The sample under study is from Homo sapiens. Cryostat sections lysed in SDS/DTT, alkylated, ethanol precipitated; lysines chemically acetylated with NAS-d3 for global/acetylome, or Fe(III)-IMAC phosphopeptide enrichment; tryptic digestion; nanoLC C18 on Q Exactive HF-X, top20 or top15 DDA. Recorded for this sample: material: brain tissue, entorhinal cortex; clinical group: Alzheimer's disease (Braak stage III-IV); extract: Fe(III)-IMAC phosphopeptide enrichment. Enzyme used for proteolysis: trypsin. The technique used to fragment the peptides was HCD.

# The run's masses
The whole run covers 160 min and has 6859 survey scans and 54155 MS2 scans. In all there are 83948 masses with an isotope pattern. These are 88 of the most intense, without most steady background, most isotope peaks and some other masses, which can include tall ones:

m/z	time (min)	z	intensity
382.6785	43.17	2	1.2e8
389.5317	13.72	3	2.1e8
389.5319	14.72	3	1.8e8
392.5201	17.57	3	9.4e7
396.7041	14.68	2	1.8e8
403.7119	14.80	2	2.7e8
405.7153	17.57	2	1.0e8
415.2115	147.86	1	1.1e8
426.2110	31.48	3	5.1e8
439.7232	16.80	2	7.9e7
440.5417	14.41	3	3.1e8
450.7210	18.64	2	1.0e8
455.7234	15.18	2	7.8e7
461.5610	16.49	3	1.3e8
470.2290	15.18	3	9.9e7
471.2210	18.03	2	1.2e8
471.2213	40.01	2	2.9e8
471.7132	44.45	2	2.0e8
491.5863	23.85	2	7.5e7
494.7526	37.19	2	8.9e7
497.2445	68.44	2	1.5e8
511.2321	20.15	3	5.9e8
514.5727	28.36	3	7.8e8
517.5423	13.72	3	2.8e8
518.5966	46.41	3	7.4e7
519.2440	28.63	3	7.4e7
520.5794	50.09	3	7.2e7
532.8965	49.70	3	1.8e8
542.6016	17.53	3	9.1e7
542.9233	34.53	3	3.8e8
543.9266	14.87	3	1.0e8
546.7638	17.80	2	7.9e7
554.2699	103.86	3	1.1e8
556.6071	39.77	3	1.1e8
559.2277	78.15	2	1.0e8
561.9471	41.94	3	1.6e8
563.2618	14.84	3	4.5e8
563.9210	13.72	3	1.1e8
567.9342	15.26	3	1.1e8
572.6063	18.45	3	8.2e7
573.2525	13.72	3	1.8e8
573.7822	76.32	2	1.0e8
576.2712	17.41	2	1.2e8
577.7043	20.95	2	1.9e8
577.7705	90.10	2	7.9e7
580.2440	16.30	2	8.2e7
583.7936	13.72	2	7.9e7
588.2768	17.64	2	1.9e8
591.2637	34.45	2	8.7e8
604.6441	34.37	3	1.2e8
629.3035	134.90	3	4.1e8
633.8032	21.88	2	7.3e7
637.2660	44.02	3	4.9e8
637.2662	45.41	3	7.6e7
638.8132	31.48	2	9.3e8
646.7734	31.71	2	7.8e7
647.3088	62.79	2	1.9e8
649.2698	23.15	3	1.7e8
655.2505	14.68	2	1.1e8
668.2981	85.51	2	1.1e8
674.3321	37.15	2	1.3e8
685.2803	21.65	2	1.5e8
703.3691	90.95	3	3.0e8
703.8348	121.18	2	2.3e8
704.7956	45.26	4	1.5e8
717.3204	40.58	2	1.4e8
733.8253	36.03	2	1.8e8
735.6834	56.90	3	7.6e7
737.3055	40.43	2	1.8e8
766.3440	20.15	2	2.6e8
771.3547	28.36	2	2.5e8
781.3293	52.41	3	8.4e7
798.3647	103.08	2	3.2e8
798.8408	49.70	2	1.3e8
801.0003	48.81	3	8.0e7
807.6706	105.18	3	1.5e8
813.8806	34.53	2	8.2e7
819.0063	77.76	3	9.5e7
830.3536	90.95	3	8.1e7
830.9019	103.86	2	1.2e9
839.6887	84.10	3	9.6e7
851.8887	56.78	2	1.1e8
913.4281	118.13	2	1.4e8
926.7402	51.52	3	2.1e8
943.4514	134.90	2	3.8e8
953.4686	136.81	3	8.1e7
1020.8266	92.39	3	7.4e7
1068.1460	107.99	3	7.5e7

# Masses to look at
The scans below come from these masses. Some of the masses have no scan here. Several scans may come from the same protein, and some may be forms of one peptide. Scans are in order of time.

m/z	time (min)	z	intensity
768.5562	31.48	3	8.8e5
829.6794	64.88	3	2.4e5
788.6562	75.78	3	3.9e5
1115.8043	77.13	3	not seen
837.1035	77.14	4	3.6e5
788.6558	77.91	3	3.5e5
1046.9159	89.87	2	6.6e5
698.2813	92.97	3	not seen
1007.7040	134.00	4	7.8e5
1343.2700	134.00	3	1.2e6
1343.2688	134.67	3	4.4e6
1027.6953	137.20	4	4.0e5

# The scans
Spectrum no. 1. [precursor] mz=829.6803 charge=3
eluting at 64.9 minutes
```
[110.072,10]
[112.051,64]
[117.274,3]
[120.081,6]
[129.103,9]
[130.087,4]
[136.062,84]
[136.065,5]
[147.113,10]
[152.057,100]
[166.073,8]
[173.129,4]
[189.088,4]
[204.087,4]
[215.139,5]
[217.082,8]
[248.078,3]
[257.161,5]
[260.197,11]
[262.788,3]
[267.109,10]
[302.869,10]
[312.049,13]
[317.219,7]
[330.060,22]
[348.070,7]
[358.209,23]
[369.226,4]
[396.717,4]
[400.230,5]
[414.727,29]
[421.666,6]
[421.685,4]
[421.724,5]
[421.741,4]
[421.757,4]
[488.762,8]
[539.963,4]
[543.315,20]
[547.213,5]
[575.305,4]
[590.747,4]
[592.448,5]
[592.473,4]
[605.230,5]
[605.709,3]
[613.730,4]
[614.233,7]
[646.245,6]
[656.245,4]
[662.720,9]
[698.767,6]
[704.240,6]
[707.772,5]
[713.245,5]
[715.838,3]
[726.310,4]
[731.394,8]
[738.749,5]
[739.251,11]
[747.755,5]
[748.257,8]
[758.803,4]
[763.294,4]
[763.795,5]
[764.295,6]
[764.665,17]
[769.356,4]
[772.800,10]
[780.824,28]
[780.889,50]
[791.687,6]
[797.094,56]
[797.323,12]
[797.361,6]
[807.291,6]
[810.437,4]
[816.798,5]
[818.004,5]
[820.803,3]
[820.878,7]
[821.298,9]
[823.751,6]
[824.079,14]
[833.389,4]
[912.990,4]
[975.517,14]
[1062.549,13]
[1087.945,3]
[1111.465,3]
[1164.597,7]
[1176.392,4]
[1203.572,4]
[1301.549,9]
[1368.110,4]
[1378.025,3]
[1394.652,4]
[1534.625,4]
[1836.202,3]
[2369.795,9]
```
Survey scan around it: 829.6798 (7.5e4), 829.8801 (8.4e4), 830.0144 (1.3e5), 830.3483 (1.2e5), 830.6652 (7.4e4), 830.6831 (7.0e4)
Assigned peaks:
y(1) 147.113
y(2) 260.197
y(3) 317.219
y(5) 543.315
y(7) 731.394
y(8)(2+) 414.727
y(9) 975.517
y(10) 1062.549
b(2) 267.109
b(6) 726.310
b(11)(2+) 662.720
b(12)(2+) 713.245
y(1)-H2O 129.103
y(1)-NH3 130.087
y(8)-H2O 810.437
b(11)-H3PO4(2+) 613.730
b(12)-H2O(2+) 704.240
b(13)-H3PO4(2+) 707.772
b(13)-H2O(2+) 747.755
immonium H 110.072
immonium F 120.081
b(13)-H2O(2+)+i 748.257
Ranking:
1. HEKDSES(ph)SNDDTSFPSTPEGIK 0.50
2. HEKDSESS(ph)NDDTSFPSTPEGIK 0.40
3. HEKDS(ph)ESSNDDTSFPSTPEGIK 0.05
The fragments leave the site open.
Source protein: Reticulon-4 (RTN4, Q9NQC3)

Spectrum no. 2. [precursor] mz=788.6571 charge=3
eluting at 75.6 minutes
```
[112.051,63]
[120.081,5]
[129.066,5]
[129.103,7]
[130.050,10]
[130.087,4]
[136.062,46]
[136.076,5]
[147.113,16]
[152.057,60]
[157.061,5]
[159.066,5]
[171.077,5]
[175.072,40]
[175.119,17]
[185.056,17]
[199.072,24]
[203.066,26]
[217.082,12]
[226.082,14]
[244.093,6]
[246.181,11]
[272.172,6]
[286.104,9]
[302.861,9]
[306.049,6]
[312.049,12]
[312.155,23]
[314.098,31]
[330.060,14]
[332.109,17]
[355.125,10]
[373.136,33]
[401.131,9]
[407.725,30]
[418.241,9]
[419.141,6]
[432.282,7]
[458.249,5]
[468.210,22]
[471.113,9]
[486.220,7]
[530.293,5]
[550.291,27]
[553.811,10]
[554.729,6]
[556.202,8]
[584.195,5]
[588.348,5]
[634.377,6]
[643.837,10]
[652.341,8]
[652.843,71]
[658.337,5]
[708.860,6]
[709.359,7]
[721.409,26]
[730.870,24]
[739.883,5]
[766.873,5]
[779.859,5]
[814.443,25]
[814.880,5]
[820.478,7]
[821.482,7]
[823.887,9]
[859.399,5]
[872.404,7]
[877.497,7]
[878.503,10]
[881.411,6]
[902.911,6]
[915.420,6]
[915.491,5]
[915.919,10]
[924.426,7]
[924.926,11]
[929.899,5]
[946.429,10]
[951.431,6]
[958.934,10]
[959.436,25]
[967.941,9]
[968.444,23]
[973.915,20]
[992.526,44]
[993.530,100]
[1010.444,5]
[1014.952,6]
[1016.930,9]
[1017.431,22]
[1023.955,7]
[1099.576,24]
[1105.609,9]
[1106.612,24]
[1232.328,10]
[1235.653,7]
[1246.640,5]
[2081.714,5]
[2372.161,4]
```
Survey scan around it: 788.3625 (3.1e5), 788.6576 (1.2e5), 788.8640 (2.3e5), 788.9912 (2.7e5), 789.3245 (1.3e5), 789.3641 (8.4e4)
Assigned peaks:
y(1) 175.119
y(3) 418.241
y(5) 588.348
y(7) 814.443
y(7)(2+) 407.725
y(8) 915.491
y(8)(2+) 458.249
y(10) 1099.576
y(10)(2+) 550.291
y(11) 1246.640
y(16)(2+) 929.899
y(18)(2+) 1016.930
b(2) 203.066
b(3) 332.109
b(4) 419.141
y(12)-H3PO4(2+) 658.337
y(13)-H3PO4(2+) 708.860
y(15)-H3PO4(2+) 823.887
y(17)-H3PO4(2+) 924.426
y(18)-H3PO4(2+) 967.941
b(2)-H2O 185.056
b(3)-H2O 314.098
b(4)-H2O 401.131
a(2) 175.072
immonium F 120.081
y(13)-H3PO4(2+)+i 709.359
y(17)-H3PO4(2+)+i 924.926
Ranking:
1. DSESSNDDTS(ph)FPSTPEGIKDR 0.95
Source protein: Reticulon-4 (RTN4, Q9NQC3)

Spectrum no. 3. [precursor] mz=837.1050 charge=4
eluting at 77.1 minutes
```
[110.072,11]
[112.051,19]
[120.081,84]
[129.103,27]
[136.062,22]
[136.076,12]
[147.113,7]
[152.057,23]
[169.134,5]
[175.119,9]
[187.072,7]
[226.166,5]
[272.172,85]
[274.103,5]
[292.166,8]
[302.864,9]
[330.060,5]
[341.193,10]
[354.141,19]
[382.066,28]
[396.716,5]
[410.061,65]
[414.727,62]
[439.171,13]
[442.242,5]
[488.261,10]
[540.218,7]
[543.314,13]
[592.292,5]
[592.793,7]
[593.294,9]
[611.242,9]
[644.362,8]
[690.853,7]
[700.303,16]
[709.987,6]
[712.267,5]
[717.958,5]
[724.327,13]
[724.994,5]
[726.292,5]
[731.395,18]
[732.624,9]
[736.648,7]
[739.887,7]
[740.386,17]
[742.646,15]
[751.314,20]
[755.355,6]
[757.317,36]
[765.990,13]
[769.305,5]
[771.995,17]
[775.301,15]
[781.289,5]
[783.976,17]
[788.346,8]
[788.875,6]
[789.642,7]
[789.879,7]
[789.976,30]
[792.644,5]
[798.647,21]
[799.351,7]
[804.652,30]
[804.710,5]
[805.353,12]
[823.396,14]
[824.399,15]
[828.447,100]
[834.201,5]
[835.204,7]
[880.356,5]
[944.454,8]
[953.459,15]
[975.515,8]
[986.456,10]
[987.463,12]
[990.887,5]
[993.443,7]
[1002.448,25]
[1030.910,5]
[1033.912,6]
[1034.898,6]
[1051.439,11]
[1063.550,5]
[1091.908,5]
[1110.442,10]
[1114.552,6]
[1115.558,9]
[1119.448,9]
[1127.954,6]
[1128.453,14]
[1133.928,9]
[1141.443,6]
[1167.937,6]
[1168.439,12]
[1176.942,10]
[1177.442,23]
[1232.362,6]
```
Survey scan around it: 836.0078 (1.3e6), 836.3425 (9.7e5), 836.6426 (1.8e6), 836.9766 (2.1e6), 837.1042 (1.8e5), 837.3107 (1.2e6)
Assigned peaks:
y(1) 147.113
y(5) 543.314
y(6) 644.362
y(7) 731.395
y(8) 828.447
y(8)(2+) 414.727
y(9) 975.515
y(9)(2+) 488.261
b(2) 187.072
b(3) 274.103
b(19)(2+) 1091.908
y(1)-H2O 129.103
b(21)-H2O(2+) 1176.942
b(21)-NH3(2+) 1177.442
immonium H 110.072
immonium F 120.081
Ranking:
1. ADSLEQTNHEKDS(ph)ESSNDDTSFPSTPEGIK 0.25
2. ADSLEQTNHEKDSES(ph)SNDDTSFPSTPEGIK 0.20
3. ADSLEQTNHEKDSESS(ph)NDDTSFPSTPEGIK 0.20
4. ADSLEQT(ph)NHEKDSESSNDDTSFPSTPEGIK 0.10
The fragments leave the site open.
Source protein: Reticulon-4 (RTN4, Q9NQC3), if the peptide is right

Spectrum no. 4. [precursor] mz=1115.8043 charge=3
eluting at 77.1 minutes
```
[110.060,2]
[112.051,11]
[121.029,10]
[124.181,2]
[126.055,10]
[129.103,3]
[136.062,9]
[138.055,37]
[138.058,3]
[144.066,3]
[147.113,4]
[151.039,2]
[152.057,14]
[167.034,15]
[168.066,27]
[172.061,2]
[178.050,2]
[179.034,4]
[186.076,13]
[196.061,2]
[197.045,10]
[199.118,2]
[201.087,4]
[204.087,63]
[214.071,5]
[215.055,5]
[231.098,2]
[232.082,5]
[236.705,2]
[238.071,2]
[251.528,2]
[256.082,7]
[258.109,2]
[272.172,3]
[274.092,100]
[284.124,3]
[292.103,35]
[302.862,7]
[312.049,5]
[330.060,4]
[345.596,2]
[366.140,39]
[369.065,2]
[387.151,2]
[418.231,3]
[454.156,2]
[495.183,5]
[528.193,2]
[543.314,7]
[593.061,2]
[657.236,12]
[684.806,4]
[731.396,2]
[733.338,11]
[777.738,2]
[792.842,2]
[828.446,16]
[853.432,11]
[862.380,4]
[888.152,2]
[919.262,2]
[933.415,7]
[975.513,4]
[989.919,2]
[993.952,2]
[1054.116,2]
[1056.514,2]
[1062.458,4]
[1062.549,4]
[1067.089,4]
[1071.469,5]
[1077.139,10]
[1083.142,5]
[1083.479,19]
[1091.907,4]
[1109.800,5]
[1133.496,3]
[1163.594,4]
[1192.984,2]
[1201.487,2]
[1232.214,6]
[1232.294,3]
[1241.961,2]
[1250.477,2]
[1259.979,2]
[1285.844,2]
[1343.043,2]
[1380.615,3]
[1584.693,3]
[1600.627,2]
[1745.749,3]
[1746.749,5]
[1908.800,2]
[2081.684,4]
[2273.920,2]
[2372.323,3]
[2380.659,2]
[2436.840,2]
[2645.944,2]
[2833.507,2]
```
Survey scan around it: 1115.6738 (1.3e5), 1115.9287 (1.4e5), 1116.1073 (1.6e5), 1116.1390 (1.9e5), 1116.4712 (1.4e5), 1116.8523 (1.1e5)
Assigned peaks:
y(1) 147.113
y(5) 543.314
y(7) 731.396
y(8) 828.446
y(9) 975.513
y(10) 1062.549
y(11) 1163.594
b(12)(2+) 684.806
b(14) 1584.693
b(14)(2+) 792.842
b(19)(2+) 1091.907
y(1)-H2O 129.103
y(24)-NH3(2+) 1343.043
b(22)-H2O(2+) 1250.477
p-H3PO4(3+) 1083.142
p-H2O(3+) 1109.800
p-H3PO4(3+)+i 1083.479
Ranking:
1. ADSLEQTNHEKDSESS(ph)NDDTSFPSTPEGIK 0.50
2. ADSLEQTNHEKDSES(ph)SNDDTSFPSTPEGIK 0.40
The fragments leave the site open.
Source protein: Reticulon-4 (RTN4, Q9NQC3)

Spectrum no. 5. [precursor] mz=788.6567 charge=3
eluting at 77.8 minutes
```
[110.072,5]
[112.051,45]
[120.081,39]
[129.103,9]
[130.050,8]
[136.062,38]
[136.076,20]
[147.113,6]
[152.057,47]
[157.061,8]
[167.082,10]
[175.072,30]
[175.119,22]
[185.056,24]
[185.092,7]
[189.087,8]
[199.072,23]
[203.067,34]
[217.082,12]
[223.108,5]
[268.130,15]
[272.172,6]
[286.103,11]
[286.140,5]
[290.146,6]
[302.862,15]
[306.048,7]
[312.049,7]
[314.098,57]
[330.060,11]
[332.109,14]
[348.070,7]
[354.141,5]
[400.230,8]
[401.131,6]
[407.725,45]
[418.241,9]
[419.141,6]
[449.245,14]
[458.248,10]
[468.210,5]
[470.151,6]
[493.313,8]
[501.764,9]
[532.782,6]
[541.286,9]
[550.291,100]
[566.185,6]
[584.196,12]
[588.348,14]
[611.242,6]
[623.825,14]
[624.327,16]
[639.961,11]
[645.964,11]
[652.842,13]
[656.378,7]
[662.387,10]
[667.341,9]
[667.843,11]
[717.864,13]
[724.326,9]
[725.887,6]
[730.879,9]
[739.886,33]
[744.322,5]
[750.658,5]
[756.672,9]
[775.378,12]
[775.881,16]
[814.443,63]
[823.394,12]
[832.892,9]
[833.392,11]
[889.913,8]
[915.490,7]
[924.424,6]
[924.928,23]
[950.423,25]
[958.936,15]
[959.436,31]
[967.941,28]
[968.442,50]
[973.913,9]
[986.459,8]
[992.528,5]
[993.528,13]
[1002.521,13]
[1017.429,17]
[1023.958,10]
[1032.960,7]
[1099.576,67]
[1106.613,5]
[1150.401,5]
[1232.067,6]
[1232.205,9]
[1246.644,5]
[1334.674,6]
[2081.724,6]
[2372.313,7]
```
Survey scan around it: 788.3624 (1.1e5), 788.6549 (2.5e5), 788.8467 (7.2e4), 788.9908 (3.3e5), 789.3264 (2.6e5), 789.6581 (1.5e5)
The same precursor as scan 2, but 2 min later. A modification may sit on another residue here, which would move the fragments between the two sites. Recurring here: that scan's y(5), y(7), y(7)(2+), y(8), y(8)(2+), y(10), y(10)(2+) and y(11).
Assigned peaks:
y(1) 175.119
y(2) 290.146
y(3) 418.241
y(5) 588.348
y(7) 814.443
y(7)(2+) 407.725
y(8) 915.490
y(8)(2+) 458.248
y(9) 1002.521
y(9)(2+) 501.764
y(10) 1099.576
y(10)(2+) 550.291
y(11) 1246.644
y(11)(2+) 623.825
y(12)(2+) 667.341
y(13)(2+) 717.864
y(14)(2+) 775.378
y(15)(2+) 832.892
y(16)(2+) 889.913
b(2) 203.067
b(3) 332.109
b(4) 419.141
y(3)-H2O 400.230
y(8)-H2O(2+) 449.245
y(10)-H2O(2+) 541.286
y(17)-H3PO4(2+) 924.424
y(18)-H3PO4(2+) 967.941
b(2)-H2O 185.056
b(3)-H2O 314.098
b(4)-H2O 401.131
a(2) 175.072
internal PS-H2O 167.082
internal PS 185.092
internal TS 189.087
internal SE-H2O 199.072
internal SE 217.082
internal PST-H2O 268.130
internal PST 286.140
immonium F 120.081
y(11)(2+)+i 624.327
y(12)(2+)+i 667.843
y(14)(2+)+i 775.881
y(15)(2+)+i 833.392
y(18)-H3PO4(2+)+i 968.442
Ranking:
1. DSESS(ph)NDDTSFPSTPEGIKDR 0.98
Source protein: Reticulon-4 (RTN4, Q9NQC3)

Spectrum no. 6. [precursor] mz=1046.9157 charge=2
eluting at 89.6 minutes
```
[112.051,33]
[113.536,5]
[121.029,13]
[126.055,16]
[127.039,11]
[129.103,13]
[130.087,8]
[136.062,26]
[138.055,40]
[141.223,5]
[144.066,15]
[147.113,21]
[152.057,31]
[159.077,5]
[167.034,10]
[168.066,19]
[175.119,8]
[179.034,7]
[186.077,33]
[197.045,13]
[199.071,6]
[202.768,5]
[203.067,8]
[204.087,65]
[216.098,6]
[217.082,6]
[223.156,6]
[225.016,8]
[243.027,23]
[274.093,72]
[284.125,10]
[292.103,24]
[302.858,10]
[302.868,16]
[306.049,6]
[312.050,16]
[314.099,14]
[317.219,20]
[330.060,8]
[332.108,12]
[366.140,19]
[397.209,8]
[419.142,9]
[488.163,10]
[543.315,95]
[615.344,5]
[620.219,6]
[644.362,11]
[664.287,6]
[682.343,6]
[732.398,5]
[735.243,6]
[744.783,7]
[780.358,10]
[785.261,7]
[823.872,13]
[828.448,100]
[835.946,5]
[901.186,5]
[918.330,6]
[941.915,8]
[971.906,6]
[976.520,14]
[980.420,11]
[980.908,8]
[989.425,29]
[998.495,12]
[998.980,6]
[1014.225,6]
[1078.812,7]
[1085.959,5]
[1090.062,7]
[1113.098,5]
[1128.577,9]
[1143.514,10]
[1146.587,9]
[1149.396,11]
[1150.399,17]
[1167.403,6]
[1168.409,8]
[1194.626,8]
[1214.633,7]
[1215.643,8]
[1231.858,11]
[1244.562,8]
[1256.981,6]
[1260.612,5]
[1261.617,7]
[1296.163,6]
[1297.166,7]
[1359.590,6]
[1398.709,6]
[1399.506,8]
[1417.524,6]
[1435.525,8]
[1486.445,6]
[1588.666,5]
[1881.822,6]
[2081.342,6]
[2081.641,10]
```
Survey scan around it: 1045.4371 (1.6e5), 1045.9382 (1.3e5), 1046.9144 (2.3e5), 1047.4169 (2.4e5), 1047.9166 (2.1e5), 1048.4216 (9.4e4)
Compared with scan 5, this peptide measures about 271.13 Da lighter. Shared peaks include scan 5's b(2), b(3) and b(4). Shifted by that mass: that scan's y(3) to 147.113 (y(1) here), y(5) to 317.219 (y(3) here), y(7) to 543.315 (y(5) here), y(8) to 644.362 (y(6) here), y(10) to 828.448 (y(8) here).
Assigned peaks:
y(1) 147.113
y(3) 317.219
y(5) 543.315
y(6) 644.362
y(8) 828.448
b(2) 203.067
b(3) 332.108
b(4) 419.142
b(6) 620.219
b(7) 735.243
y(1)-H2O 129.103
y(1)-NH3 130.087
y(12)-H3PO4 1260.612
b(3)-H2O 314.099
b(5)-H2O 488.163
b(11)-H3PO4 1167.403
internal PEG 284.125
internal PEGI 397.209
b(11)-H3PO4+i 1168.409
y(12)-H3PO4+i 1261.617
Ranking:
1. DSESSNDDTS(ph)FPSTPEGIK 0.60
2. DSESSNDDT(ph)SFPSTPEGIK 0.40
The fragments leave the site open.
Source protein: Reticulon-4 (RTN4, Q9NQC3)

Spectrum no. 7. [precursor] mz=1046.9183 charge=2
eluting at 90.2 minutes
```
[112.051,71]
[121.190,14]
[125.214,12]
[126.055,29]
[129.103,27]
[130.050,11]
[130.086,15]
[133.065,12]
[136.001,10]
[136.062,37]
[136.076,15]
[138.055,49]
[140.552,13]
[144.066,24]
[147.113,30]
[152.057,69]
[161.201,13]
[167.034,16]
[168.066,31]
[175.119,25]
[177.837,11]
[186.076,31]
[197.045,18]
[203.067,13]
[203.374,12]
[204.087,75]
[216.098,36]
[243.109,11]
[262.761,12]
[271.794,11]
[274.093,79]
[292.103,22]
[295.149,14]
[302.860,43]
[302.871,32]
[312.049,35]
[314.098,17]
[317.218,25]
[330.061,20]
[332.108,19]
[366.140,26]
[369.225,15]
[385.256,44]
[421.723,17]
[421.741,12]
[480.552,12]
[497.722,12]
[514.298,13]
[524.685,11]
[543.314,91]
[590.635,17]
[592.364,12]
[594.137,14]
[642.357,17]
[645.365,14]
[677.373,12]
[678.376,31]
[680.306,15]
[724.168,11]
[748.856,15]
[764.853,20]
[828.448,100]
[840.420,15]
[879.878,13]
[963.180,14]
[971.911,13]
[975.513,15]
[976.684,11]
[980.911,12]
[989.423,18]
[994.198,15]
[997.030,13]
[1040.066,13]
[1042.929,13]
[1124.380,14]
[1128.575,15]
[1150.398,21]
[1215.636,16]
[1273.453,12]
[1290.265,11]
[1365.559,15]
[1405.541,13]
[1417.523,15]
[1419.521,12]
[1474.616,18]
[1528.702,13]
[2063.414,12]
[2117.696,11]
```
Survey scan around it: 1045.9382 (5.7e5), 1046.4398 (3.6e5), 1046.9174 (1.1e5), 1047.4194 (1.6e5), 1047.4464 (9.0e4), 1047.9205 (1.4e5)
Assigned peaks:
y(1) 147.113
y(3) 317.218
y(5) 543.314
y(8) 828.448
y(9) 975.513
b(2) 203.067
b(3) 332.108
y(1)-H2O 129.103
y(1)-NH3 130.086
b(3)-H2O 314.098
Ranking:
1. DSESSNDDTS(ph)FPSTPEGIK 0.25
2. DSES(ph)SNDDTSFPSTPEGIK 0.25
3. DSESSNDDT(ph)SFPSTPEGIK 0.20
4. DSESS(ph)NDDTSFPSTPEGIK 0.20
The fragments leave the site open.
Source protein: Reticulon-4 (RTN4, Q9NQC3)

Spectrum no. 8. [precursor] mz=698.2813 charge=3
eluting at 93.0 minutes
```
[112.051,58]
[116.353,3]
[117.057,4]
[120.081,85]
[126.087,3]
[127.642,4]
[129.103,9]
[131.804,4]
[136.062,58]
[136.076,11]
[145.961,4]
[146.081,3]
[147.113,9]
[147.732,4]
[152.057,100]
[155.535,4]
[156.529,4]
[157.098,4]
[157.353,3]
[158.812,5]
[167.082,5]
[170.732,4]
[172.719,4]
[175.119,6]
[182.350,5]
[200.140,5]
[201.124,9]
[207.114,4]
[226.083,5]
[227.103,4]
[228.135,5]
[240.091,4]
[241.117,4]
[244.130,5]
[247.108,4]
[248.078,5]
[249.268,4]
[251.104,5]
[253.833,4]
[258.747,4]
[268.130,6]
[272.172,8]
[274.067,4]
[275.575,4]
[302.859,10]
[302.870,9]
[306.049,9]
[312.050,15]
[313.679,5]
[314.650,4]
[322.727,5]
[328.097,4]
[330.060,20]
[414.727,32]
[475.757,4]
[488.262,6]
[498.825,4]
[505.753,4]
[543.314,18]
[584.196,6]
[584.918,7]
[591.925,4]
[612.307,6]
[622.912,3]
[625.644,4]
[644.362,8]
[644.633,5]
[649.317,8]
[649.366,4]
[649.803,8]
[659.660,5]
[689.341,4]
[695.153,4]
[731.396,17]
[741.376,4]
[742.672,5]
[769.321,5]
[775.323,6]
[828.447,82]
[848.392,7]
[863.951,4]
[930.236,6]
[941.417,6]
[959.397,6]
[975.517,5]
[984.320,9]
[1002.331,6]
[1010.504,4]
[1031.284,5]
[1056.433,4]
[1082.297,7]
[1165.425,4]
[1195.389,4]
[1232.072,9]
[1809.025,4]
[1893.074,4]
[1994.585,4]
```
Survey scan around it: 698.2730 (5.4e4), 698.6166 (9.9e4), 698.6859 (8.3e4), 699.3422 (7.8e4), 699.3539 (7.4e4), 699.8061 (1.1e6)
Assigned peaks:
y(1) 147.113
y(5) 543.314
y(6) 644.362
y(7) 731.396
y(8) 828.447
y(8)(2+) 414.727
y(9) 975.517
y(9)(2+) 488.262
b(8) 930.236
b(9) 1031.284
y(1)-H2O 129.103
y(6)-H2O(2+) 313.679
immonium F 120.081
Ranking:
1. DSES(ph)SNDDTSFPSTPEGIK 0.40
2. DS(ph)ESSNDDTSFPSTPEGIK 0.25
3. DSESS(ph)NDDTSFPSTPEGIK 0.25
The fragments leave the site open.
Source protein: Reticulon-4 (RTN4, Q9NQC3)

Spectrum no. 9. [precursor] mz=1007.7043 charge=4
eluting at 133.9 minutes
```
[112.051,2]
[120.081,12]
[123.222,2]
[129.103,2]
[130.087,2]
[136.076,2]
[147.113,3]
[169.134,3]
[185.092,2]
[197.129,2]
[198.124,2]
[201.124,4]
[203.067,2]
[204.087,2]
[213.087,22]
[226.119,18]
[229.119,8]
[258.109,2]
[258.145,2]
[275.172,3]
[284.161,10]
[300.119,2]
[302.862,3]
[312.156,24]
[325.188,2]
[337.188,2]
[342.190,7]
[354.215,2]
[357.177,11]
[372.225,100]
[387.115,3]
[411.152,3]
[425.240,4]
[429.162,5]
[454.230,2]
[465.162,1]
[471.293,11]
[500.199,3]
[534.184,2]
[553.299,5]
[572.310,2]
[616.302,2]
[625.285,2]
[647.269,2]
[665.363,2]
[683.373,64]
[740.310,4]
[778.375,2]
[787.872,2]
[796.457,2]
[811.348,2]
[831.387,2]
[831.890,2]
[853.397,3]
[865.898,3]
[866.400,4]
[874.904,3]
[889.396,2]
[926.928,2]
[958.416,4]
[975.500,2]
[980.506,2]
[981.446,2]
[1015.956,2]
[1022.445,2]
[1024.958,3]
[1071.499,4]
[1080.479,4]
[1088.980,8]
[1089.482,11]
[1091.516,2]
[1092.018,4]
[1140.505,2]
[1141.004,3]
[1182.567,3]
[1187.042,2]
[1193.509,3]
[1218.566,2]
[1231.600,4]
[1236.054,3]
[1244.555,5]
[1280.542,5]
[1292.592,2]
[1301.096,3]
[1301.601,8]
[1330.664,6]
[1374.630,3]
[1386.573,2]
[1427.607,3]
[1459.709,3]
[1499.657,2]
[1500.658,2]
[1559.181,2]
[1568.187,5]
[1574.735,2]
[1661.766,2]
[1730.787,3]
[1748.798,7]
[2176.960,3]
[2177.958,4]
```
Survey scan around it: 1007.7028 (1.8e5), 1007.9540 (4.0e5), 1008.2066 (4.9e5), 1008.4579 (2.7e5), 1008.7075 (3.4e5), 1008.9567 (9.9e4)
Assigned peaks:
y(1) 147.113
y(2) 275.172
y(3) 372.225
y(4) 471.293
y(6) 683.373
y(6)(2+) 342.190
y(7) 796.457
y(10) 1193.509
y(11) 1280.542
y(12) 1427.607
y(20)(2+) 1140.505
b(2) 229.119
b(3) 357.177
b(4) 454.230
b(5) 553.299
b(11) 1231.600
b(11)(2+) 616.302
b(12) 1330.664
b(13) 1459.709
b(14) 1574.735
b(14)(2+) 787.872
b(15) 1661.766
b(15)(2+) 831.387
b(16) 1748.798
b(16)(2+) 874.904
b(20) 2176.960
b(20)(2+) 1088.980
b(22)(2+) 1187.042
b(23)(2+) 1244.555
b(24)(2+) 1301.096
b(25)(2+) 1374.630
y(1)-H2O 129.103
y(1)-NH3 130.087
y(2)-NH3 258.145
y(3)-H2O 354.215
y(6)-H2O 665.363
y(9)-H3PO4 980.506
y(11)-H3PO4 1182.567
y(20)-H3PO4(2+) 1091.516
b(16)-H2O 1730.787
b(16)-H2O(2+) 865.898
b(24)-NH3(2+) 1292.592
a(2) 201.124
internal PV-CO 169.134
internal SP 185.092
internal PV 197.129
internal QP-CO 198.124
internal DS 203.067
internal PD 213.087
internal QP 226.119
internal EQ 258.109
internal SPD 300.119
internal VPD 312.156
internal QPV 325.188
internal PVDL 425.240
internal PDSE 429.162
internal FSDD 465.162
internal PVDLF 572.310
internal PDSEPV 625.285
immonium F 120.081
b(15)(2+)+i 831.890
b(16)-H2O(2+)+i 866.400
b(20)(2+)+i 1089.482
y(20)-H3PO4(2+)+i 1092.018
y(20)(2+)+i 1141.004
b(24)(2+)+i 1301.601
b(20)+i 2177.958
Ranking:
1. VEQPVPDHSELVEDSSPDSEPVDLFSDDS(ph)IPDVPQK 0.95
Source protein: Reticulon-4 (RTN4, Q9NQC3)

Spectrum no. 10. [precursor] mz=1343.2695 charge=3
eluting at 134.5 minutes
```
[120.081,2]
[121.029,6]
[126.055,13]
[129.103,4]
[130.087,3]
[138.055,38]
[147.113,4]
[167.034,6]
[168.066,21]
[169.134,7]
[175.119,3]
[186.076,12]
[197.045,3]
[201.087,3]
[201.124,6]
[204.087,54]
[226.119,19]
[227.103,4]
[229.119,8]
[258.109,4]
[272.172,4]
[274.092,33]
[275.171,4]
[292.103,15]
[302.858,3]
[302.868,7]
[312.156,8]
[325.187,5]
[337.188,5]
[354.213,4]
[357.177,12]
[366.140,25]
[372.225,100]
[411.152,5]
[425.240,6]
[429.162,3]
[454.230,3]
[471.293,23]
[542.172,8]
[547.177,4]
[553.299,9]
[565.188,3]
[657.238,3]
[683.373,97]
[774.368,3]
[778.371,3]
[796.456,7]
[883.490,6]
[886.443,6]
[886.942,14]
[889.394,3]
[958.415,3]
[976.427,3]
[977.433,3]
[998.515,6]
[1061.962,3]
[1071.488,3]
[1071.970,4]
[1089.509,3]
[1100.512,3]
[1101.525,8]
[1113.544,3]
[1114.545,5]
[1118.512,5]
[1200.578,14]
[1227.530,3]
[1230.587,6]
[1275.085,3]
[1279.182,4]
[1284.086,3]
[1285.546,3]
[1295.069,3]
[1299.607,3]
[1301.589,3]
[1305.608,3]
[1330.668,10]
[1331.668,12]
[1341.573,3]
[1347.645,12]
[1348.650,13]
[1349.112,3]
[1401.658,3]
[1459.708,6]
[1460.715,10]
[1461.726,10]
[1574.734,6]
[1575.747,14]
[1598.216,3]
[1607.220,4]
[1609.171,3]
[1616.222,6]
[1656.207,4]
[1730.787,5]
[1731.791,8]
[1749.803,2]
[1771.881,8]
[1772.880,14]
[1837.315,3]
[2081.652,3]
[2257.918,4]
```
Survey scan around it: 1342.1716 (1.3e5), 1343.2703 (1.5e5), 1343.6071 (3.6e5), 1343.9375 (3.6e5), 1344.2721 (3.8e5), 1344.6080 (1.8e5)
Same neutral mass as scan 9, at another charge. A modification may sit on another residue here, which would move the fragments between the two sites. Shared peaks include that scan's b(13), b(14), y(1), y(2), y(3), y(4), y(6) and y(7).
Assigned peaks:
y(1) 147.113
y(2) 275.171
y(3) 372.225
y(4) 471.293
y(6) 683.373
y(7) 796.456
y(8) 883.490
y(9) 998.515
y(10) 1113.544
y(11) 1200.578
y(12) 1347.645
y(13) 1460.715
y(14) 1575.747
y(16) 1771.881
y(16)(2+) 886.443
y(20)(2+) 1100.512
y(22)(2+) 1227.530
b(2) 229.119
b(3) 357.177
b(4) 454.230
b(5) 553.299
b(10) 1118.512
b(12) 1330.668
b(13) 1459.708
b(14) 1574.734
y(1)-H2O 129.103
y(1)-NH3 130.087
y(3)-H2O 354.213
b(16)-H3PO4 1730.787
a(2) 201.124
internal QP 226.119
internal EP 227.103
internal EQ 258.109
internal VPD 312.156
internal QPV 325.187
internal PVDL 425.240
internal PDSE 429.162
immonium F 120.081
b(12)+i 1331.668
y(12)+i 1348.650
y(13)+i 1461.726
b(16)-H3PO4+i 1731.791
y(16)+i 1772.880
Ranking:
1. VEQPVPDHSELVEDSS(ph)PDSEPVDLFSDDSIPDVPQK 0.70
2. VEQPVPDHSELVEDS(ph)SPDSEPVDLFSDDSIPDVPQK 0.15
3. VEQPVPDHSELVEDSSPDS(ph)EPVDLFSDDSIPDVPQK 0.10
The fragments leave the site open.
Source protein: Reticulon-4 (RTN4, Q9NQC3)

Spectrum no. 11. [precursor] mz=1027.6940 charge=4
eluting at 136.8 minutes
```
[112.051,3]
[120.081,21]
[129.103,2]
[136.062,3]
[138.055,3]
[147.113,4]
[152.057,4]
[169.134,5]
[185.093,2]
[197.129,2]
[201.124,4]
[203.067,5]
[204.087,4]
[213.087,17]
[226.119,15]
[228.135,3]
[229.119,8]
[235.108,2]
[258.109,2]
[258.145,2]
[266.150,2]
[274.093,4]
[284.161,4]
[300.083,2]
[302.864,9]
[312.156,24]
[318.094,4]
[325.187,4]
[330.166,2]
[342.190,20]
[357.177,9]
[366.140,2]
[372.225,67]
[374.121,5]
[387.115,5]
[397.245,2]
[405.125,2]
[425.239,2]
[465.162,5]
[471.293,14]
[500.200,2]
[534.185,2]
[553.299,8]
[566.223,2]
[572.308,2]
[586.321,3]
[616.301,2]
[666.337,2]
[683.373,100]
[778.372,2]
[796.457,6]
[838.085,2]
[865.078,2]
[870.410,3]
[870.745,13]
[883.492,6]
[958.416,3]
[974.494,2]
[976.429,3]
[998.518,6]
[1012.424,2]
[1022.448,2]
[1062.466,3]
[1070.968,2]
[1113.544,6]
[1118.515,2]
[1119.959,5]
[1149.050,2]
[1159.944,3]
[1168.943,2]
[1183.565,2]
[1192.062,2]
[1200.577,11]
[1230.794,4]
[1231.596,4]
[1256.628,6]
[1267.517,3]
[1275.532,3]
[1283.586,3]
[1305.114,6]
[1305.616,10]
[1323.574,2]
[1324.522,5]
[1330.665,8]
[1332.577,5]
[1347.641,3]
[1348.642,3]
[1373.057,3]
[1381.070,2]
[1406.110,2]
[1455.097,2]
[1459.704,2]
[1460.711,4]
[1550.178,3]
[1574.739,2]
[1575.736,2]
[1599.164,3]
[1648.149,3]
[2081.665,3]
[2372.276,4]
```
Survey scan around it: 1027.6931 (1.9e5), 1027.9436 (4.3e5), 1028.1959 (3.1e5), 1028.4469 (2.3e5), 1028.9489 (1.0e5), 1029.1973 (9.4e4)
Against scan 9, the neutral mass is about 79.96 Da heavier. The peaks in common include scan 9's b(13), b(14), y(1), y(3), y(4), y(6), y(6)(2+) and y(7).
Assigned peaks:
y(1) 147.113
y(3) 372.225
y(4) 471.293
y(5) 586.321
y(6) 683.373
y(6)(2+) 342.190
y(7) 796.457
y(8) 883.492
y(9) 998.518
y(10) 1113.544
y(11) 1200.577
y(12) 1347.641
y(22)(2+) 1267.517
b(2) 229.119
b(3) 357.177
b(5) 553.299
b(10) 1118.515
b(11) 1231.596
b(11)(2+) 616.301
b(12) 1330.665
b(13) 1459.704
b(14) 1574.739
b(20)(2+) 1168.943
b(23)(2+) 1324.522
b(24)(2+) 1381.070
y(1)-H2O 129.103
y(2)-NH3 258.145
b(20)-H3PO4(2+) 1119.959
b(20)-H2O(2+) 1159.944
b(23)-H3PO4(2+) 1275.532
b(29)-NH3(2+) 1648.149
a(2) 201.124
internal PV-CO 169.134
internal PD-CO 185.093
internal PV 197.129
internal DS 203.067
internal PD 213.087
internal QP 226.119
internal FS 235.108
internal EQ 258.109
internal SDD-H2O 300.083
internal VPD 312.156
internal SDD 318.094
internal QPV 325.187
internal SEL 330.166
internal SDDS 405.125
internal PVDL 425.239
internal FSDD 465.162
internal PDHSE 566.223
internal PVDLF 572.308
immonium F 120.081
y(12)+i 1348.642
b(14)+i 1575.736
Ranking:
1. VEQPVPDHSELVEDS(ph)S(ph)PDSEPVDLFSDDSIPDVPQK 0.50
2. VEQPVPDHSELVEDSS(ph)PDS(ph)EPVDLFSDDSIPDVPQK 0.40
3. VEQPVPDHSELVEDS(ph)SPDS(ph)EPVDLFSDDSIPDVPQK 0.10
The fragments leave the site open.
Source protein: Reticulon-4 (RTN4, Q9NQC3)

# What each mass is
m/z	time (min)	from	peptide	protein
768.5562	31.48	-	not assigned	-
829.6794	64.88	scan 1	HEKDSES(ph)SNDDTSFPSTPEGIK (site uncertain)	RTN4
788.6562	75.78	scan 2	DSESSNDDTS(ph)FPSTPEGIKDR	RTN4
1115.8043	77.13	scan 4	ADSLEQTNHEKDSESS(ph)NDDTSFPSTPEGIK (site uncertain)	RTN4
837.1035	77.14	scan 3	ADSLEQTNHEKDS(ph)ESSNDDTSFPSTPEGIK (only a guess)	RTN4, if the peptide is right
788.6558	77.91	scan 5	DSESS(ph)NDDTSFPSTPEGIKDR	RTN4
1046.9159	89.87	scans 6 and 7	DSESSNDDTS(ph)FPSTPEGIK (site uncertain)	RTN4
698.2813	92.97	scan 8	DSES(ph)SNDDTSFPSTPEGIK (site uncertain)	RTN4
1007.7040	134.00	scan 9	VEQPVPDHSELVEDSSPDSEPVDLFSDDS(ph)IPDVPQK	RTN4
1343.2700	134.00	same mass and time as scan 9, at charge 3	VEQPVPDHSELVEDSSPDSEPVDLFSDDS(ph)IPDVPQK	RTN4
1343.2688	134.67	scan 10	VEQPVPDHSELVEDSS(ph)PDSEPVDLFSDDSIPDVPQK (site uncertain)	RTN4
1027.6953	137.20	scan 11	VEQPVPDHSELVEDS(ph)S(ph)PDSEPVDLFSDDSIPDVPQK (site uncertain)	RTN4

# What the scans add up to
- Scans 1, 2, 4, 5, 6, 7, 8, 9, 10 and 11: 5 peptides of Reticulon-4 (RTN4, Q9NQC3). These scans cover residues 426-457 and 724-759 of its 1192 residues. Scan 3 may belong here too.